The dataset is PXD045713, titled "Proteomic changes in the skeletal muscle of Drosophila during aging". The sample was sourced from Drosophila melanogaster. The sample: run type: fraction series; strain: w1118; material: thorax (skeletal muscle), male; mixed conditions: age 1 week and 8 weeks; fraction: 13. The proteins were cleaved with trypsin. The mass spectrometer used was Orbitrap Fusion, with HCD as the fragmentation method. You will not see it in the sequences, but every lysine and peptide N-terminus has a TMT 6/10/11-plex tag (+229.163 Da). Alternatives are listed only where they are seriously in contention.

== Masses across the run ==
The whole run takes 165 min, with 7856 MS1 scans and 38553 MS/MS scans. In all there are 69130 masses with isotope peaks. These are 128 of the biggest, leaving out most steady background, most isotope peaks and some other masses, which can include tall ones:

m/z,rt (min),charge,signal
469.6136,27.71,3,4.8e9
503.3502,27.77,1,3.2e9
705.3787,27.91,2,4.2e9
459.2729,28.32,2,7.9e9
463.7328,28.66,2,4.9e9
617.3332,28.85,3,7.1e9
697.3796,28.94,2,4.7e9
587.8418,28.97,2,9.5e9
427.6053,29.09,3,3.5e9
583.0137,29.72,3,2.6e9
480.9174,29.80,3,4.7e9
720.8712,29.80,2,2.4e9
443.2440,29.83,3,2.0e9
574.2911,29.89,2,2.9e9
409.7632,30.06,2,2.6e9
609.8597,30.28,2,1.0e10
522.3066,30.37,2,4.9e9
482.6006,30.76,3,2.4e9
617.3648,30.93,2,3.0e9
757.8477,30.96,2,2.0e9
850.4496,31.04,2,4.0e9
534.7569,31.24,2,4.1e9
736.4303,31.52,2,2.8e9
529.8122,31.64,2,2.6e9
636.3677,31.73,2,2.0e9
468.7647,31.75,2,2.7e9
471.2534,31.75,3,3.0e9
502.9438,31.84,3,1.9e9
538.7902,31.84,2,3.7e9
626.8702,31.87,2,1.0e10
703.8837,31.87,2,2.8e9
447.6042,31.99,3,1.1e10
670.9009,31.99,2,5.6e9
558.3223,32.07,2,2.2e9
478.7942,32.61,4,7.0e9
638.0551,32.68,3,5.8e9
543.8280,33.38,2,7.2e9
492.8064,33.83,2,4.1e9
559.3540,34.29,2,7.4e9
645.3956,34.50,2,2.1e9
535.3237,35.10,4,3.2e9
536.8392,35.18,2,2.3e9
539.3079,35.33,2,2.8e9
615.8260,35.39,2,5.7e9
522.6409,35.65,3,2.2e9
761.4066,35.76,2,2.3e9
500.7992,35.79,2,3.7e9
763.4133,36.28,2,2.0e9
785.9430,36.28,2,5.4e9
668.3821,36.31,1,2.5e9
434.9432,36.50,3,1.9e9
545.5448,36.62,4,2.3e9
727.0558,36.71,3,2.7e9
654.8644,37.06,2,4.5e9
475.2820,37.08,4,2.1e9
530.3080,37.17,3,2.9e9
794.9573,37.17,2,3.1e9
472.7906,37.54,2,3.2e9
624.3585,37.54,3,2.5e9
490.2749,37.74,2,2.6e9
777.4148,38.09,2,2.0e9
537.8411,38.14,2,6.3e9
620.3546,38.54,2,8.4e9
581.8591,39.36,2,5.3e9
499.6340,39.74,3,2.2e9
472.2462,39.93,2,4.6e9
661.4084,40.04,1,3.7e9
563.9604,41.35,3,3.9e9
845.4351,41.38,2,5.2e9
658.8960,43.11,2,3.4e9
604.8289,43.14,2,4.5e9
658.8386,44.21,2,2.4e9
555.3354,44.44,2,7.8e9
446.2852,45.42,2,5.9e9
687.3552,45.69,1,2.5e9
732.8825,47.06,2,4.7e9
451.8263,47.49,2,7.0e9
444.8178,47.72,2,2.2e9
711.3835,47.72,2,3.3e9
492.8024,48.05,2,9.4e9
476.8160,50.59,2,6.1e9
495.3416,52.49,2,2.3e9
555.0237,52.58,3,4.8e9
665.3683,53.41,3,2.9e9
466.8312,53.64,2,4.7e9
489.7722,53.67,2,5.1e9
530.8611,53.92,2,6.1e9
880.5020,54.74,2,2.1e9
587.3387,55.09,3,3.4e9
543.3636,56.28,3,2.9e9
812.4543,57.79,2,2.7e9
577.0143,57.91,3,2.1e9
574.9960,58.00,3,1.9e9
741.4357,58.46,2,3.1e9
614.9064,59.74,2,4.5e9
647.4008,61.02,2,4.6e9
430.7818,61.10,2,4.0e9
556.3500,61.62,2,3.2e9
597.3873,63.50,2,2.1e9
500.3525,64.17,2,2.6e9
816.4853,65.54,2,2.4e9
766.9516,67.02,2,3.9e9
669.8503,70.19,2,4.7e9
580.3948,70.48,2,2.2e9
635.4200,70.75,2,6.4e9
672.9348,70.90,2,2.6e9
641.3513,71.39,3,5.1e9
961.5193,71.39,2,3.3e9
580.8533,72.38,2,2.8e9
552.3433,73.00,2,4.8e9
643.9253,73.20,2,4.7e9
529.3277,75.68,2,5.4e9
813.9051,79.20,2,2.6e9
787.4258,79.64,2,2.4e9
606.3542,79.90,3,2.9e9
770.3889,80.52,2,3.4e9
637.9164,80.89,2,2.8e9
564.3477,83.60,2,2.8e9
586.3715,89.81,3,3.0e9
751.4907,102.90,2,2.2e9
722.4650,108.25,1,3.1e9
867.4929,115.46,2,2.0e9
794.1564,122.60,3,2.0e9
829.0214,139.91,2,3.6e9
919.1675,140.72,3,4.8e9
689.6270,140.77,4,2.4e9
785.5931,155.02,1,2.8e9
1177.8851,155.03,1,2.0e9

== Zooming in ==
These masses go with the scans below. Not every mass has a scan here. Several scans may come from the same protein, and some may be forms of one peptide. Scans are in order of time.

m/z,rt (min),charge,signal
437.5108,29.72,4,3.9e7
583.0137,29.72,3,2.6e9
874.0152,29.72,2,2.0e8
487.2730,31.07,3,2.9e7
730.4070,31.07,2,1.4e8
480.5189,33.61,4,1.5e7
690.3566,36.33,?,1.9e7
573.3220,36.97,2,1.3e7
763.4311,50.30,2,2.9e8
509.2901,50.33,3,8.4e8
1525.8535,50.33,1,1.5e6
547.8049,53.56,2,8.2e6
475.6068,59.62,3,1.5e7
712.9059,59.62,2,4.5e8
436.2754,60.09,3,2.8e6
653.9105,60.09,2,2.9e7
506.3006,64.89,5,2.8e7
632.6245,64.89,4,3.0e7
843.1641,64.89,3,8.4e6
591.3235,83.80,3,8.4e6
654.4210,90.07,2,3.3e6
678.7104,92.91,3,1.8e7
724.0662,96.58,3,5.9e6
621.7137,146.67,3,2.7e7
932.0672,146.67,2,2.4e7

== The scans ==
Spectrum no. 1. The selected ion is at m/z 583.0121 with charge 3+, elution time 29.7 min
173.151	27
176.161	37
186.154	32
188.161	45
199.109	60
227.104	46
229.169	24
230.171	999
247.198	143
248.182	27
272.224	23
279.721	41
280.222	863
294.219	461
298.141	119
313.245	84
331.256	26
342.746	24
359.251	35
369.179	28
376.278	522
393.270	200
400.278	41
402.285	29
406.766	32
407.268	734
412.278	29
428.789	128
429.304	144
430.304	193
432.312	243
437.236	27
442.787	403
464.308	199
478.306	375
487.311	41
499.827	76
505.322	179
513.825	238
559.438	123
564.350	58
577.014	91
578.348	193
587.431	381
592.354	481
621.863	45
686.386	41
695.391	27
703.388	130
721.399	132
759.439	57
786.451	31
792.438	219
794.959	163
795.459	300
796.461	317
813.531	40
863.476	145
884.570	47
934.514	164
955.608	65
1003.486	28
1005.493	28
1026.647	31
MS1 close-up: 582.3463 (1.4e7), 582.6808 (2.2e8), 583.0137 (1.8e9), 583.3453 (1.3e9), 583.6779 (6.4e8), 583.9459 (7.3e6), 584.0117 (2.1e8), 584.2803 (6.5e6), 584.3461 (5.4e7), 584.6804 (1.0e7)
Interpreted peaks: int. PE-CO 199.109, int. PE 227.104, tag ion 230.171, b_1^2 294.219, int. PEA 298.141, b_2^2 342.746, y_1-NH3 359.251, int. PEAA 369.179, y_1 376.278, b_3^2 407.268, b_4^2 442.787, b_5^2 478.306, y_2-H2O 487.311, y_2 505.322, b_6^2 513.825, a_1 559.438, parent-H2O^3 577.014, b_7^2 578.348, b_1 587.431, y_3 592.354, b_8^2 621.863, b_9^2 686.386, y_4-H2O 703.388, y_4 721.399, y_5 792.438, b_3 813.531, y_6 863.476, b_4 884.570, y_7 934.514, b_5 955.608, b_6 1026.647
Rank 1: KPEAAAESEK
Match confidence: high, 99%

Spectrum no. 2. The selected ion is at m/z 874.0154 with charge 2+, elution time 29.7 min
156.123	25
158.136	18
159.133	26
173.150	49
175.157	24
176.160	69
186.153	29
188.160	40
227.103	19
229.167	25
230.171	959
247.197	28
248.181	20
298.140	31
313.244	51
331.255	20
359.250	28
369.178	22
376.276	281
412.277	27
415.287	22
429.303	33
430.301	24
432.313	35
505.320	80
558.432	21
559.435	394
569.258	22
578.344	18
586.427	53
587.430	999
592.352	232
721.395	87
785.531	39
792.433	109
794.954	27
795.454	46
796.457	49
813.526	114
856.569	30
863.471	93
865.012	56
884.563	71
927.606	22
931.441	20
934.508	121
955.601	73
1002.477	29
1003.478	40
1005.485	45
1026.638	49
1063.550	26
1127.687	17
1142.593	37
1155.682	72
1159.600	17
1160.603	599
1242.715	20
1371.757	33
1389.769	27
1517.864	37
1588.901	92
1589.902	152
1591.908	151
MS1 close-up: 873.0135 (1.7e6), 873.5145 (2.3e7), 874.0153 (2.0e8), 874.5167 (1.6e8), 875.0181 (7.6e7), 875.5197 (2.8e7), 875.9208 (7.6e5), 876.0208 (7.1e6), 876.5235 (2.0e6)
Same neutral mass as scan 1, at another charge and at about the same time. Shared peaks include that scan's b_7^2, y_1, y_2, y_3, y_4, y_5, y_6 and y_7.
Interpreted peaks: int. PE 227.103, tag ion 230.171, int. PEA 298.140, y_1-NH3 359.250, int. PEAA 369.178, y_1 376.276, y_2 505.320, a_1 559.435, int. PEAAAE 569.258, b_7^2 578.344, b_1 587.430, y_3 592.352, y_4 721.395, a_3 785.531, y_5 792.433, b_3 813.526, a_4 856.569, y_6 863.471, parent-H2O^2 865.012, b_4 884.563, a_5 927.606, y_7 934.508, b_5 955.601, b_6 1026.638, y_8 1063.550, a_7 1127.687, y_9-H2O 1142.593, b_7 1155.682, y_9 1160.603, b_8 1242.715, b_9 1371.757
Rank 1: KPEAAAESEK
Match confidence: high, 99%

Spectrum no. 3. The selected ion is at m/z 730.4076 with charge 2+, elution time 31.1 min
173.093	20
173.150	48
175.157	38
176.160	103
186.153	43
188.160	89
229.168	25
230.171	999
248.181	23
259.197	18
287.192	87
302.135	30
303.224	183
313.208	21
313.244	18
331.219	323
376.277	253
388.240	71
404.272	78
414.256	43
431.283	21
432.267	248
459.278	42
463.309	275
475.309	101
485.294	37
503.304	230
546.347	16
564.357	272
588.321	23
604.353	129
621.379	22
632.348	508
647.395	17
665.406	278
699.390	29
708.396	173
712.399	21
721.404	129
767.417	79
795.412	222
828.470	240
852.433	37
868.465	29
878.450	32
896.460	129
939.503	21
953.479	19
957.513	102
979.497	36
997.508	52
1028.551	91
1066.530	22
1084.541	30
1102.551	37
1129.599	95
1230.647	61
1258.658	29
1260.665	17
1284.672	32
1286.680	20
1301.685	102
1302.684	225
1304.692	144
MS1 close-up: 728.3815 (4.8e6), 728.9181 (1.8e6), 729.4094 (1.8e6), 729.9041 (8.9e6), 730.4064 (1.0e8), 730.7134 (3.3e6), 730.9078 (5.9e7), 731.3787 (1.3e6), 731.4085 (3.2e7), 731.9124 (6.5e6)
Interpreted peaks: int. TA 173.093, tag ion 230.171, int. TAE 302.135, a_1 303.224, b_1 331.219, y_1 376.277, a_2 404.272, b_2-H2O 414.256, b_2 432.267, y_2 463.309, a_3 475.309, b_3-H2O 485.294, b_3 503.304, y_3-H2O 546.347, y_3 564.357, a_4 604.353, b_4 632.348, y_4-H2O 647.395, y_4 665.406, parent-H2O^2 721.404, a_5 767.417, b_5 795.412, y_5 828.470, a_6 868.465, b_6-H2O 878.450, b_6 896.460, y_6-H2O 939.503, y_6 957.513, b_7-H2O 979.497, b_7 997.508, y_7 1028.551, b_8-H2O 1066.530, b_8 1084.541, y_8 1129.599
Rank 1: TTAEYTTSK
Match confidence: high, 99%

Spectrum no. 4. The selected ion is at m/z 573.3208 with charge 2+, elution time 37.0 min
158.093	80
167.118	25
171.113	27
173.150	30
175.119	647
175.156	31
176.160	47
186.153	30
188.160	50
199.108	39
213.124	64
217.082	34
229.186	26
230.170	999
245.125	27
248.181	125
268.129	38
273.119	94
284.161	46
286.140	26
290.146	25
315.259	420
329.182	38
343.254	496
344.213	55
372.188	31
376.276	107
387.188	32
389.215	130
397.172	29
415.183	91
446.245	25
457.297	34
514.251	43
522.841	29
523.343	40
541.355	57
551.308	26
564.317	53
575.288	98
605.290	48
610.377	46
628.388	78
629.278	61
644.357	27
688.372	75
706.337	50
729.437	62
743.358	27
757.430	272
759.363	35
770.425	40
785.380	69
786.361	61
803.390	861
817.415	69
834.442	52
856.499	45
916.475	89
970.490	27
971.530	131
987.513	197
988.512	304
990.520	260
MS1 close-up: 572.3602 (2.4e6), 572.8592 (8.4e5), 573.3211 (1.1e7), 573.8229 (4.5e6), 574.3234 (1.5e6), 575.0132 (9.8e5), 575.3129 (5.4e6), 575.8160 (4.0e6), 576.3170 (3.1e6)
Interpreted peaks: y_1-NH3 158.093, int. PT-CO 171.113, y_1 175.119, int. PT 199.108, int. SE 217.082, tag ion 230.170, int. PTS-H2O 268.129, y_2-NH3 273.119, int. PTS 286.140, y_2 290.146, a_1 315.259, b_1 343.254, y_3-NH3 372.188, y_3 389.215, int. PTSE 415.183, int. PTSEV 514.251, b_3-H2O 523.343, b_3 541.355, parent-H2O^2 564.317, y_5 605.290, b_4-H2O 610.377, b_4 628.388, int. PTSEVD 629.278, y_6 706.337, a_5 729.437, b_5 757.430, y_7-H2O 785.380, y_7-NH3 786.361, y_7 803.390, b_6 856.499, b_7 971.530
Rank 1: LPTSEVDR
Match confidence: high, 99%

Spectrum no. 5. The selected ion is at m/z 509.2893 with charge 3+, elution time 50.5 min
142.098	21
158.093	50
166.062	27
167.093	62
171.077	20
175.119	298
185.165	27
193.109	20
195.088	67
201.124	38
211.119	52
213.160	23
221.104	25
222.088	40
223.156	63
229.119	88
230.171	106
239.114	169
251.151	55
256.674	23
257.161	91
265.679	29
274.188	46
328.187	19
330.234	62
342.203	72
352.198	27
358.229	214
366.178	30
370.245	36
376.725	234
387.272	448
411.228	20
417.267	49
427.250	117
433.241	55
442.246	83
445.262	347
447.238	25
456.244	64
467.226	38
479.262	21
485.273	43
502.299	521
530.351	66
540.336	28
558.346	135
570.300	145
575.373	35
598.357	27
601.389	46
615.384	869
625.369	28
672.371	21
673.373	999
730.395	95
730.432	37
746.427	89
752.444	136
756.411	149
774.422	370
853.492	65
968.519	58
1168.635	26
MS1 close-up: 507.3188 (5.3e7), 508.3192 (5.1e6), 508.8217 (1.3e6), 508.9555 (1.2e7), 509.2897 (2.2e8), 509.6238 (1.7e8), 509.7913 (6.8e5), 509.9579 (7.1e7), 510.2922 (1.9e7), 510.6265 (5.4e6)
Interpreted peaks: y_1-NH3 158.093, y_1 175.119, int. LV-CO 185.165, int. SI 201.124, int. TH-CO 211.119, int. LV 213.160, int. TH-H2O 221.104, int. HL-CO 223.156, int. ID 229.119, tag ion 230.171, int. TH 239.114, int. HL 251.151, y_2-NH3 257.161, y_2 274.188, int. DLV 328.187, a_1 330.234, int. LDL 342.203, int. THL 352.198, b_1 358.229, int. HLD 366.178, y_3-NH3 370.245, y_6^2 376.725, y_3 387.272, a_2 417.267, y_7^2 427.250, b_2 445.262, b_6-H2O^2 447.238, b_6^2 456.244, int. IDTH 467.226, int. HLDL 479.262, y_4-NH3 485.273, y_4 502.299, a_3 530.351, b_3-H2O 540.336, b_3 558.346, b_8^2 570.300, y_5-NH3 598.357, y_5 615.384, b_4 673.373, a_5 746.427, y_6 752.444, b_5-H2O 756.411, b_5 774.422, y_7 853.492, y_8 968.519, y_10 1168.635
Rank 1: QSIDTHLDLVR
Match confidence: high, 99%

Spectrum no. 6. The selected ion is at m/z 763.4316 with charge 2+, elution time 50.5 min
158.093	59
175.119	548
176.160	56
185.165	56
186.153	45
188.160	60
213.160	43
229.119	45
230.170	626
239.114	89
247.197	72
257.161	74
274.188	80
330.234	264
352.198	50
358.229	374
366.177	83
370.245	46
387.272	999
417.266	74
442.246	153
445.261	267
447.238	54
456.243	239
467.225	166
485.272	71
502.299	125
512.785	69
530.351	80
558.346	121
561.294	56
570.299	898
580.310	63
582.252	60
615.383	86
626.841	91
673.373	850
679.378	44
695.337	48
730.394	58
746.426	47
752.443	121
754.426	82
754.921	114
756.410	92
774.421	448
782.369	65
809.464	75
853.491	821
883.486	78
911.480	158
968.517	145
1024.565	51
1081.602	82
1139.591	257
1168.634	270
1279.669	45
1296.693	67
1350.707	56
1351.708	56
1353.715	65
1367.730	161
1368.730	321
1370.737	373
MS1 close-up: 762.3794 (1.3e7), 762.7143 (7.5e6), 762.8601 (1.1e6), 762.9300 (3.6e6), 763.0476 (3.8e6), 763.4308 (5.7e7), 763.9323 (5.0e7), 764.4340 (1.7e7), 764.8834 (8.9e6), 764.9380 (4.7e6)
Same neutral mass as scan 5, at another charge and at about the same time. The peaks in common include that scan's y_2, y_3, y_4, y_5, y_6, y_7, y_8 and y_10.
Interpreted peaks: y_1-NH3 158.093, y_1 175.119, int. LV-CO 185.165, int. LV 213.160, int. ID 229.119, tag ion 230.170, int. TH 239.114, y_2-NH3 257.161, y_2 274.188, a_1 330.234, int. THL 352.198, b_1 358.229, int. HLD 366.177, y_3-NH3 370.245, y_3 387.272, a_2 417.266, b_2 445.261, b_6-H2O^2 447.238, b_6^2 456.243, int. IDTH 467.225, y_4-NH3 485.272, y_4 502.299, b_7^2 512.785, a_3 530.351, b_3 558.346, b_8-H2O^2 561.294, b_8^2 570.299, y_5 615.383, b_9^2 626.841, b_4 673.373, a_5 746.426, y_6 752.443, parent-H2O^2 754.426, parent-NH3^2 754.921, b_5-H2O 756.410, b_5 774.421, y_7 853.491, a_6 883.486, b_6 911.480, y_8 968.517, b_7 1024.565, y_9 1081.602, b_8 1139.591, y_10 1168.634
Rank 1: QSIDTHLDLVR
Match confidence: high, 99%

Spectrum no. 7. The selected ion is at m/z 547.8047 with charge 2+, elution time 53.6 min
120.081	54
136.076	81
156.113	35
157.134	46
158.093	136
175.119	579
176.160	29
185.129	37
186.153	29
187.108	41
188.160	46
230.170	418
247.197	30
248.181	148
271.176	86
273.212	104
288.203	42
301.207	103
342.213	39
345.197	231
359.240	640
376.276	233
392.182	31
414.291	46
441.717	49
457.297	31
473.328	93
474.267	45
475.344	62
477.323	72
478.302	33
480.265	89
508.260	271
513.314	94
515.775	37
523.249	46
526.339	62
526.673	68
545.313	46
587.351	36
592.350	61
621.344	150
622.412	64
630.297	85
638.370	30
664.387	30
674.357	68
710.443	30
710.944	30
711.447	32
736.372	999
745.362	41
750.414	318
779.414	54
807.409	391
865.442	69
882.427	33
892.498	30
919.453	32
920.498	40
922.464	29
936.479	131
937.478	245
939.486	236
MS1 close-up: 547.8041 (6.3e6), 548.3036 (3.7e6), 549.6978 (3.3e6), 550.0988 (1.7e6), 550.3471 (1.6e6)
Interpreted peaks: imm Y 136.076, int. AL-CO 157.134, y_1-NH3 158.093, y_1 175.119, int. AL 185.129, tag ion 230.170, y_2-NH3 271.176, y_2 288.203, y_3-NH3 342.213, b_1 345.197, y_3 359.240, int. YID 392.182, y_4 474.267, a_2 480.265, b_2 508.260, y_5 587.351, b_3 621.344, b_4 736.372, y_6 750.414, a_5 779.414, b_5 807.409, a_6 892.498, b_6 920.498
Rank 1: DYIDALR
Match confidence: high, 99%

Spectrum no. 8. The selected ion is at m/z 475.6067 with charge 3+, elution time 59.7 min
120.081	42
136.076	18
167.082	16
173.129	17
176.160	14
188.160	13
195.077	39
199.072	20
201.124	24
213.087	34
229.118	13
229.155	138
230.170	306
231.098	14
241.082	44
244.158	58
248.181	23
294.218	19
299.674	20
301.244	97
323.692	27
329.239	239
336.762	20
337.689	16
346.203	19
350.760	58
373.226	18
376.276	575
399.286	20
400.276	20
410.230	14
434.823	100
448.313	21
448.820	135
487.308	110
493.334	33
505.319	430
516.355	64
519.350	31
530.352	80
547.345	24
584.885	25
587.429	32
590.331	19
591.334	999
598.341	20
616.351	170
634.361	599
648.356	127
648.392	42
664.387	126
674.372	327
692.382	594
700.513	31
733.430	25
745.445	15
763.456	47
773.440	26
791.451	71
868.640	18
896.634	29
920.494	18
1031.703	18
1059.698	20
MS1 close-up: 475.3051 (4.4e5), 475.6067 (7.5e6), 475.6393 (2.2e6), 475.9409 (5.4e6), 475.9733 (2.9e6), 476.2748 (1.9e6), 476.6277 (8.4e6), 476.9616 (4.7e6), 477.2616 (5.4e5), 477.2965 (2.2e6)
Interpreted peaks: imm F 120.081, int. TV-CO 173.129, int. TV 201.124, int. VE 229.118, tag ion 230.170, y_2-H2O^2 244.158, a_1 301.244, b_1 329.239, y_1 376.276, a_2 448.313, y_2-H2O 487.308, y_2 505.319, b_3 591.334, y_3-H2O 616.351, y_3 634.361, a_4 664.387, b_4-H2O 674.372, b_4 692.382, y_4 733.430, a_5 763.456, b_5-H2O 773.440, b_5 791.451, b_6 920.494
Rank 1: VFDTVEEK
Match confidence: high, 99%

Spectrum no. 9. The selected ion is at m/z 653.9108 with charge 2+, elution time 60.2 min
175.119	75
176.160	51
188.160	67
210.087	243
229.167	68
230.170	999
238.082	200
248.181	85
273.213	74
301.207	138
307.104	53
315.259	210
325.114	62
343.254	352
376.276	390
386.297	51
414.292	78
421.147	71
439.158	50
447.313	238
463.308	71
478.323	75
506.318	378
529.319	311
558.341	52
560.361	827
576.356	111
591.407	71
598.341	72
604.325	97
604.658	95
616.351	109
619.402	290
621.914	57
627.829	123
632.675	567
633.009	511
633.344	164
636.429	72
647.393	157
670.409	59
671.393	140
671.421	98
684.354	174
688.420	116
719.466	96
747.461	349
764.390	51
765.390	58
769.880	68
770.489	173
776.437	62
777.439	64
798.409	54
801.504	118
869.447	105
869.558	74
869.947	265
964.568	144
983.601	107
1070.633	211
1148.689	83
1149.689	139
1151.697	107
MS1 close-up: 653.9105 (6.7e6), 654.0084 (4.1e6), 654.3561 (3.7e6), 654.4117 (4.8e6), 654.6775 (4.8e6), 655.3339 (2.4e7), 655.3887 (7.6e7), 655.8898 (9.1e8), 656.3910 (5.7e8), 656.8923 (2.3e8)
Interpreted peaks: tag ion 230.170, a_1 315.259, b_1 343.254, y_1 376.276, y_2 463.308, a_2 478.323, b_2 506.318, y_3 560.361, a_3 591.407, b_3 619.402, y_4-H2O 670.409, y_4-NH3 671.393, y_4 688.420, a_4 719.466, b_4 747.461, y_5 801.504, y_6 964.568
Rank 1: LYLQPSK
Match confidence: high, 99%

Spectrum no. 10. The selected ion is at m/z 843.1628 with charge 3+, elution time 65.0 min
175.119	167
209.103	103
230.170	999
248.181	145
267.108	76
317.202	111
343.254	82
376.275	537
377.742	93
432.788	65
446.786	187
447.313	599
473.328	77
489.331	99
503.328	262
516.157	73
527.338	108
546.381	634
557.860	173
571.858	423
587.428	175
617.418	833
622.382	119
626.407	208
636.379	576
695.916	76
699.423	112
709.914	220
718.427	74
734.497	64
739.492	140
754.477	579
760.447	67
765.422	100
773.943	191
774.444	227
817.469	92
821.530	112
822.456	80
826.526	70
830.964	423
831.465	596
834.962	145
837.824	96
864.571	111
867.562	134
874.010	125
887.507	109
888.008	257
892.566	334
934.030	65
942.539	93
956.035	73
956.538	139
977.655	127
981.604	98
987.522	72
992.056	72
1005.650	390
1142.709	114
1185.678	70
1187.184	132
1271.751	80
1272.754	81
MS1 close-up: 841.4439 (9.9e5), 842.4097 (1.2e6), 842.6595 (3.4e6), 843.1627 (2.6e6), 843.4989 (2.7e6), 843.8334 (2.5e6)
Interpreted peaks: int. HA 209.103, tag ion 230.170, int. HE 267.108, y_1 376.275, y_5^2 377.742, b_4^2 446.786, y_2 447.313, b_5^2 503.328, y_3 546.381, b_6^2 571.858, b_1 587.428, y_4 617.418, b_7^2 636.379, b_8^2 709.914, b_2 734.497, y_5 754.477, b_9^2 773.943, b_9^2+i 774.444, b_3 821.530, b_10-NH3^2 822.456, b_10^2 830.964, b_10^2+i 831.465, a_4 864.571, y_6 867.562, b_11^2 887.507, b_4 892.566, b_12^2 956.035, b_12^2+i 956.538, a_5 977.655, y_7 981.604, b_5 1005.650, b_6 1142.709, b_7 1271.751, b_7+i 1272.754
Rank 1: KFSAIHEFQNLHAVAK
Match confidence: high, 99%

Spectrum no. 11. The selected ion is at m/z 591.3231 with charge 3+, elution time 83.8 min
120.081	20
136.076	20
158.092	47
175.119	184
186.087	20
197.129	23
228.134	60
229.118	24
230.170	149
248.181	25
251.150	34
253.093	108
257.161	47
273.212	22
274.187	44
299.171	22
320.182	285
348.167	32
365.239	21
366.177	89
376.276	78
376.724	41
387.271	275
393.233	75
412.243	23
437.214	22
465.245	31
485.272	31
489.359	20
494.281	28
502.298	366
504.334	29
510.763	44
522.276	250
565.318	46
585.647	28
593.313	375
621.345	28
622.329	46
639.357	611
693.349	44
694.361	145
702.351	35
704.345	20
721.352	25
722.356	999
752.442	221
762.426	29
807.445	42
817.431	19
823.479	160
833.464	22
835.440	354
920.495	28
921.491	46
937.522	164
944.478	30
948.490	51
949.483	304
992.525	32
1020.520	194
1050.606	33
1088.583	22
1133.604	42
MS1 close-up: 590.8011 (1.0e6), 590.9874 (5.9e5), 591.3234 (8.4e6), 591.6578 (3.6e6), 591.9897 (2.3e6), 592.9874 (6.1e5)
Interpreted peaks: imm Y 136.076, y_1-NH3 158.092, y_1 175.119, int. NA 186.087, int. LN 228.134, int. DI 229.118, tag ion 230.170, int. LH 251.150, int. HD 253.093, y_2-NH3 257.161, y_2 274.187, int. LNA 299.171, y_5^2 320.182, a_1 365.239, int. LHD 366.177, y_6^2 376.724, y_3 387.271, b_1 393.233, y_7^2 412.243, int. ALHD 437.214, int. HDIV 465.245, y_4-NH3 485.272, a_2 494.281, y_4 502.298, b_2 522.276, a_3 565.318, parent-NH3^3 585.647, b_3 593.313, y_5-H2O 621.345, y_5-NH3 622.329, y_5 639.357, b_10^2 693.349, a_4 694.361, b_4-H2O 704.345, b_4 722.356, y_6 752.442, a_5 807.445, b_5-H2O 817.431, y_7 823.479, b_5 835.440, y_8-NH3 920.495, a_6 921.491, y_8 937.522, b_6 949.483, a_7 992.525, b_7 1020.520, y_9 1050.606, b_8 1133.604
Rank 1: YEAELNALHDIVR
Match confidence: high, 99%

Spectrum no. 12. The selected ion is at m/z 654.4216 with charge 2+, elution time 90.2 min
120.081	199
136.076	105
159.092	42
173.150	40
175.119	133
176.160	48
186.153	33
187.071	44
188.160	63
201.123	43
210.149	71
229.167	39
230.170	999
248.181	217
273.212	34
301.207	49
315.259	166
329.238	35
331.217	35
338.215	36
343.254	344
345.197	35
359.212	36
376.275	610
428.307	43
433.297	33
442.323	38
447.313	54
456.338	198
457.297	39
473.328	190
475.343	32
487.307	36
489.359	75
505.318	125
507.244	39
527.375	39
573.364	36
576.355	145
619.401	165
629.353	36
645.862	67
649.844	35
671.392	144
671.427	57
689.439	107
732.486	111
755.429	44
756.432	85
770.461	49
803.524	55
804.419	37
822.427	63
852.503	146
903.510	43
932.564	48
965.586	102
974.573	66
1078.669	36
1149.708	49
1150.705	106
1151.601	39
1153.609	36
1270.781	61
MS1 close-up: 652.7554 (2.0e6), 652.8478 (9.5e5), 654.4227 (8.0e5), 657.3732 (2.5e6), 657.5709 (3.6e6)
Interpreted peaks: imm Y 136.076, tag ion 230.170, a_1 315.259, b_1 343.254, y_1 376.275, y_2 447.313, b_2 456.338, y_3 576.355, b_3 619.401, y_4-H2O 671.427, y_4 689.439, b_4 732.486, y_5 852.503, b_6 932.564, y_6 965.586
Rank 1: ILYLEAK
Match confidence: medium, 65%
Not ruled out: ILLYEAK (very low, 10%)
Two adjacent residues could be the other way round.

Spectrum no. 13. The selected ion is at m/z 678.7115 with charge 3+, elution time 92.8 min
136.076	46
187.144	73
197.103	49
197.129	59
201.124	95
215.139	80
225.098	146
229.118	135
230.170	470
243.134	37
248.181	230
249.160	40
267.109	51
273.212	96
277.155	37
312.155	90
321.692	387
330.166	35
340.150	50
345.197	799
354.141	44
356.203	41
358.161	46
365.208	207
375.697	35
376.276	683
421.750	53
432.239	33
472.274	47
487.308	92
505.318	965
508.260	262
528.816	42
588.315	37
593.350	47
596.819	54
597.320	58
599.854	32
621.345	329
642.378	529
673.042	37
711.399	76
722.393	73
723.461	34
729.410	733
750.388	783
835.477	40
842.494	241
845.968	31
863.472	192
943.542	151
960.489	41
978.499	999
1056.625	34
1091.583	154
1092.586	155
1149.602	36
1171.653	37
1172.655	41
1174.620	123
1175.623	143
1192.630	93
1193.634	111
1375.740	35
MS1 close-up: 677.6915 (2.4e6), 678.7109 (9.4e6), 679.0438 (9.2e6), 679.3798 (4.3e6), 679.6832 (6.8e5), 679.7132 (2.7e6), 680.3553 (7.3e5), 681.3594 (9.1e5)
Interpreted peaks: imm Y 136.076, int. LT-CO 187.144, int. SH-CO 197.103, int. LT-H2O 197.129, int. LS 201.124, int. LT 215.139, int. SH 225.098, int. LD 229.118, tag ion 230.170, int. LE 243.134, int. YL-CO 249.160, int. HE 267.109, int. YL 277.155, int. DLT-H2O 312.155, y_3^2 321.692, int. DLT 330.166, int. ELD-H2O 340.150, b_1 345.197, int. SHE 354.141, y_4-H2O^2 356.203, int. ELD 358.161, y_4^2 365.208, y_1 376.276, y_5^2 421.750, y_6^2 472.274, y_2-H2O 487.308, y_2 505.318, b_2 508.260, y_7^2 528.816, a_3 593.350, b_3 621.345, y_3 642.378, y_4-H2O 711.399, a_4 722.393, y_4 729.410, b_4 750.388, a_5 835.477, y_5 842.494, b_5 863.472, y_6 943.542, b_6-H2O 960.489, b_6 978.499, y_7 1056.625, b_7 1091.583, b_7+i 1092.586, y_8 1171.653, y_8+i 1172.655, b_8-H2O 1174.620, b_8-H2O+i 1175.623, b_8 1192.630, b_8+i 1193.634
Rank 1: DYLELDLTLSHEK
Match confidence: high, 99%

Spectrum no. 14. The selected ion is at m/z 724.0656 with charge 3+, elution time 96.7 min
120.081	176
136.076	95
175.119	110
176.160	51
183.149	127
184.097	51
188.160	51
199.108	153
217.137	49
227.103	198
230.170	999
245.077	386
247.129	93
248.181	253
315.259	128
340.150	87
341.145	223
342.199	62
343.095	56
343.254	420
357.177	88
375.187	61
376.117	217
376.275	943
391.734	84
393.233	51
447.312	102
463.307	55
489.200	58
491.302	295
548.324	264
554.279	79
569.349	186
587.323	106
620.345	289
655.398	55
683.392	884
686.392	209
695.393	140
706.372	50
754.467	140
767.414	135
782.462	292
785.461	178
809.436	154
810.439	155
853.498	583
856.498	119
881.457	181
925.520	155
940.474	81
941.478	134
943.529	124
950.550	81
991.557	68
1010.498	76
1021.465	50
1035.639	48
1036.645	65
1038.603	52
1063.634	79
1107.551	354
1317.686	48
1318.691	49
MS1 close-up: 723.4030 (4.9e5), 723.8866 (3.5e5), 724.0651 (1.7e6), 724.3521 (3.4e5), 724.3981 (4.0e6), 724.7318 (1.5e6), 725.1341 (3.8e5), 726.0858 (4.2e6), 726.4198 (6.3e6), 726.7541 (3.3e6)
Interpreted peaks: imm F 120.081, int. PE-CO 199.108, int. PE 227.103, tag ion 230.170, int. ED 245.077, a_1 315.259, int. PEN 341.145, b_1 343.254, y_1 376.275, y_2 491.302, y_7^2 554.279, b_3 569.349, y_3 620.345, a_4 655.398, b_4 683.392, a_5 754.467, y_4 767.414, b_5 782.462, b_6 853.498, y_5 881.457, b_7 950.550, y_6 1010.498, a_8 1035.639, b_8 1063.634, y_7 1107.551, y_9 1317.686, y_9+i 1318.691
Rank 1: LPENVAPIPENFEDK
Match confidence: high, 99%

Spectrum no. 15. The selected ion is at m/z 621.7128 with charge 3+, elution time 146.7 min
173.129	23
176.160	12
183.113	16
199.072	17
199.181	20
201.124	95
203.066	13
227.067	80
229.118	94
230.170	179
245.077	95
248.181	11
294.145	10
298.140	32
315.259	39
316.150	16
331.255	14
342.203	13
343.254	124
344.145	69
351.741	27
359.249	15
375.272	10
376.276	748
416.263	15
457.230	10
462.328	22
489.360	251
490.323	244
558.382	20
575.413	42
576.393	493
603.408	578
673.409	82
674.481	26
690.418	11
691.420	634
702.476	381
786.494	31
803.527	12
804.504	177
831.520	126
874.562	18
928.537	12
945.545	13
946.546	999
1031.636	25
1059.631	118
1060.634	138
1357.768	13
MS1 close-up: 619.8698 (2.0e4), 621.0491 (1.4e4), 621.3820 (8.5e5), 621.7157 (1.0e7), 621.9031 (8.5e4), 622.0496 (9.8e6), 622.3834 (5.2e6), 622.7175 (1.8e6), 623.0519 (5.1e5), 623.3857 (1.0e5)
Interpreted peaks: int. SI-CO 173.129, int. SI-H2O 183.113, int. SI 201.124, int. DS 203.066, int. ED-H2O 227.067, int. VE 229.118, tag ion 230.170, int. ED 245.077, int. IDS-H2O 298.140, a_1 315.259, int. IDS 316.150, int. LVE 342.203, b_1 343.254, int. VED 344.145, y_1-NH3 359.249, y_1 376.276, int. LVED 457.230, a_2 462.328, y_2 489.360, b_2 490.323, y_3-H2O 558.382, a_3 575.413, y_3 576.393, b_3 603.408, y_4-H2O 673.409, a_4 674.481, y_4 691.420, b_4 702.476, y_5-H2O 786.494, a_5 803.527, y_5 804.504, b_5 831.520, b_6-H2O 928.537, b_6 946.546, a_7 1031.636, b_7 1059.631, b_7+i 1060.634
Rank 1: LFLVEDIIDSIK
Match confidence: high, 99%

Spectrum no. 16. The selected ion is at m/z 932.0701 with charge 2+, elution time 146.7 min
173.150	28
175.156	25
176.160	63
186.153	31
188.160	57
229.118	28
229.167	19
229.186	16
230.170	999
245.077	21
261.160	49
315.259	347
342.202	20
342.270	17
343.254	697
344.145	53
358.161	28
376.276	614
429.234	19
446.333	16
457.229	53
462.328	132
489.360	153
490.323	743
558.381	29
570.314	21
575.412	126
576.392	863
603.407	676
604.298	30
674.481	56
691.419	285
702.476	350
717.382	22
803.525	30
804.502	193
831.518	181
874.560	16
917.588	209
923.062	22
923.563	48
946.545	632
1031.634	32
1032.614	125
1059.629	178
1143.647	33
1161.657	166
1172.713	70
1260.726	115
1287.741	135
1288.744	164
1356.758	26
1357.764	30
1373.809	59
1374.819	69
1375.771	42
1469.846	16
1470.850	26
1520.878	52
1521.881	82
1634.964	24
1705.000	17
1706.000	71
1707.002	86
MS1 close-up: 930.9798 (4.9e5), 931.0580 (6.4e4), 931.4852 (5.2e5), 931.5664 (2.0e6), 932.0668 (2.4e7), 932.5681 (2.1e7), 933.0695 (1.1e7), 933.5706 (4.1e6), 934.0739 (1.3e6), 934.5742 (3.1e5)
The same neutral mass as scan 15, in a different charge state and at about the same time. The peaks in common include that scan's b_5, b_6, b_7, y_1, y_2, y_3, y_4 and y_5.
Interpreted peaks: int. VE 229.118, tag ion 230.170, int. ED 245.077, int. FL 261.160, a_1 315.259, int. LVE 342.202, b_1 343.254, int. VED 344.145, int. EDI 358.161, y_1 376.276, int. IIDS 429.234, int. LVED 457.229, a_2 462.328, y_2 489.360, b_2 490.323, y_3-H2O 558.381, a_3 575.412, y_3 576.392, b_3 603.407, a_4 674.481, y_4 691.419, b_4 702.476, a_5 803.525, y_5 804.502, b_5 831.518, y_6 917.588, parent-H2O^2 923.062, parent-H2O^2+i 923.563, b_6 946.545, a_7 1031.634, y_7 1032.614, b_7 1059.629, y_8-H2O 1143.647, y_8 1161.657, b_8 1172.713, y_9 1260.726, b_9 1287.741, b_9+i 1288.744, b_10-H2O 1356.758, b_10-H2O+i 1357.764, y_10 1373.809, y_10+i 1374.819, b_11-H2O 1469.846, b_11-H2O+i 1470.850, y_11 1520.878, y_11+i 1521.881
Rank 1: LFLVEDIIDSIK
Match confidence: high, 99%

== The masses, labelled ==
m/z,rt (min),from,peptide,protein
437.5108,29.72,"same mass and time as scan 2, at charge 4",KPEAAAESEK,Rtnl1
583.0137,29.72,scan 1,KPEAAAESEK,Rtnl1
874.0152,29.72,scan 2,KPEAAAESEK,Rtnl1
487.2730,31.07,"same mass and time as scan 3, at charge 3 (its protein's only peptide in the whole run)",TTAEYTTSK,IP11926p (Q9VBT2) (rests on one peptide)
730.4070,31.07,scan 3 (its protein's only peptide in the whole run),TTAEYTTSK,IP11926p (Q9VBT2) (rests on one peptide)
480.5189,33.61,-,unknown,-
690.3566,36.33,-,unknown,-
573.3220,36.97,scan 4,LPTSEVDR,Mipep
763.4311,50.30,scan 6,QSIDTHLDLVR,Rtnl1
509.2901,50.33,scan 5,QSIDTHLDLVR,Rtnl1
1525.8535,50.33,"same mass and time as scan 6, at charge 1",QSIDTHLDLVR,Rtnl1
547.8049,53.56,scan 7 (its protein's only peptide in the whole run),DYIDALR,mmd (rests on one peptide)
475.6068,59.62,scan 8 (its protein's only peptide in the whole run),VFDTVEEK,Receptor expression-enhancing protein (F0JAH0) (rests on one peptide)
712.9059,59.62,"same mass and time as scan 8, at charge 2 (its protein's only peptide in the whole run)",VFDTVEEK,Receptor expression-enhancing protein (F0JAH0) (rests on one peptide)
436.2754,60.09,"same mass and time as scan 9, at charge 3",LYLQPSK,Mipep
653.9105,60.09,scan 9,LYLQPSK,Mipep
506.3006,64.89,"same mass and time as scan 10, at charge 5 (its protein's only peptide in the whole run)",KFSAIHEFQNLHAVAK,Glys (rests on one peptide)
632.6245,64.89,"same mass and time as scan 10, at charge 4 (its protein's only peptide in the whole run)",KFSAIHEFQNLHAVAK,Glys (rests on one peptide)
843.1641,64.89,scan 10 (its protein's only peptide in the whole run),KFSAIHEFQNLHAVAK,Glys (rests on one peptide)
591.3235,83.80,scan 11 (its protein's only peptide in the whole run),YEAELNALHDIVR,Vps15 (rests on one peptide)
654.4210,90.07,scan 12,ILYLEAK (uncertain),-
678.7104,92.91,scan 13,DYLELDLTLSHEK,Rtnl1
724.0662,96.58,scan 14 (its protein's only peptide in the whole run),LPENVAPIPENFEDK,"Uncharacterized protein, isoform C (A8JQY2) (rests on one peptide)"
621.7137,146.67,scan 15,LFLVEDIIDSIK,Rtnl1
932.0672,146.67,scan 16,LFLVEDIIDSIK,Rtnl1

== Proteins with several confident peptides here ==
- Scans 1, 2, 5, 6, 13, 15 and 16: 4 peptides of Reticulon-like protein (Rtnl1, E1JHT6). These scans cover residues 481-493, 515-526, 566-576 and 596-605 of its 607 residues.
- Scans 4 and 9: 2 peptides of SD07787p (Mipep, Q8T8Q1). These scans cover residues 154-161 and 251-257 of its 699 residues.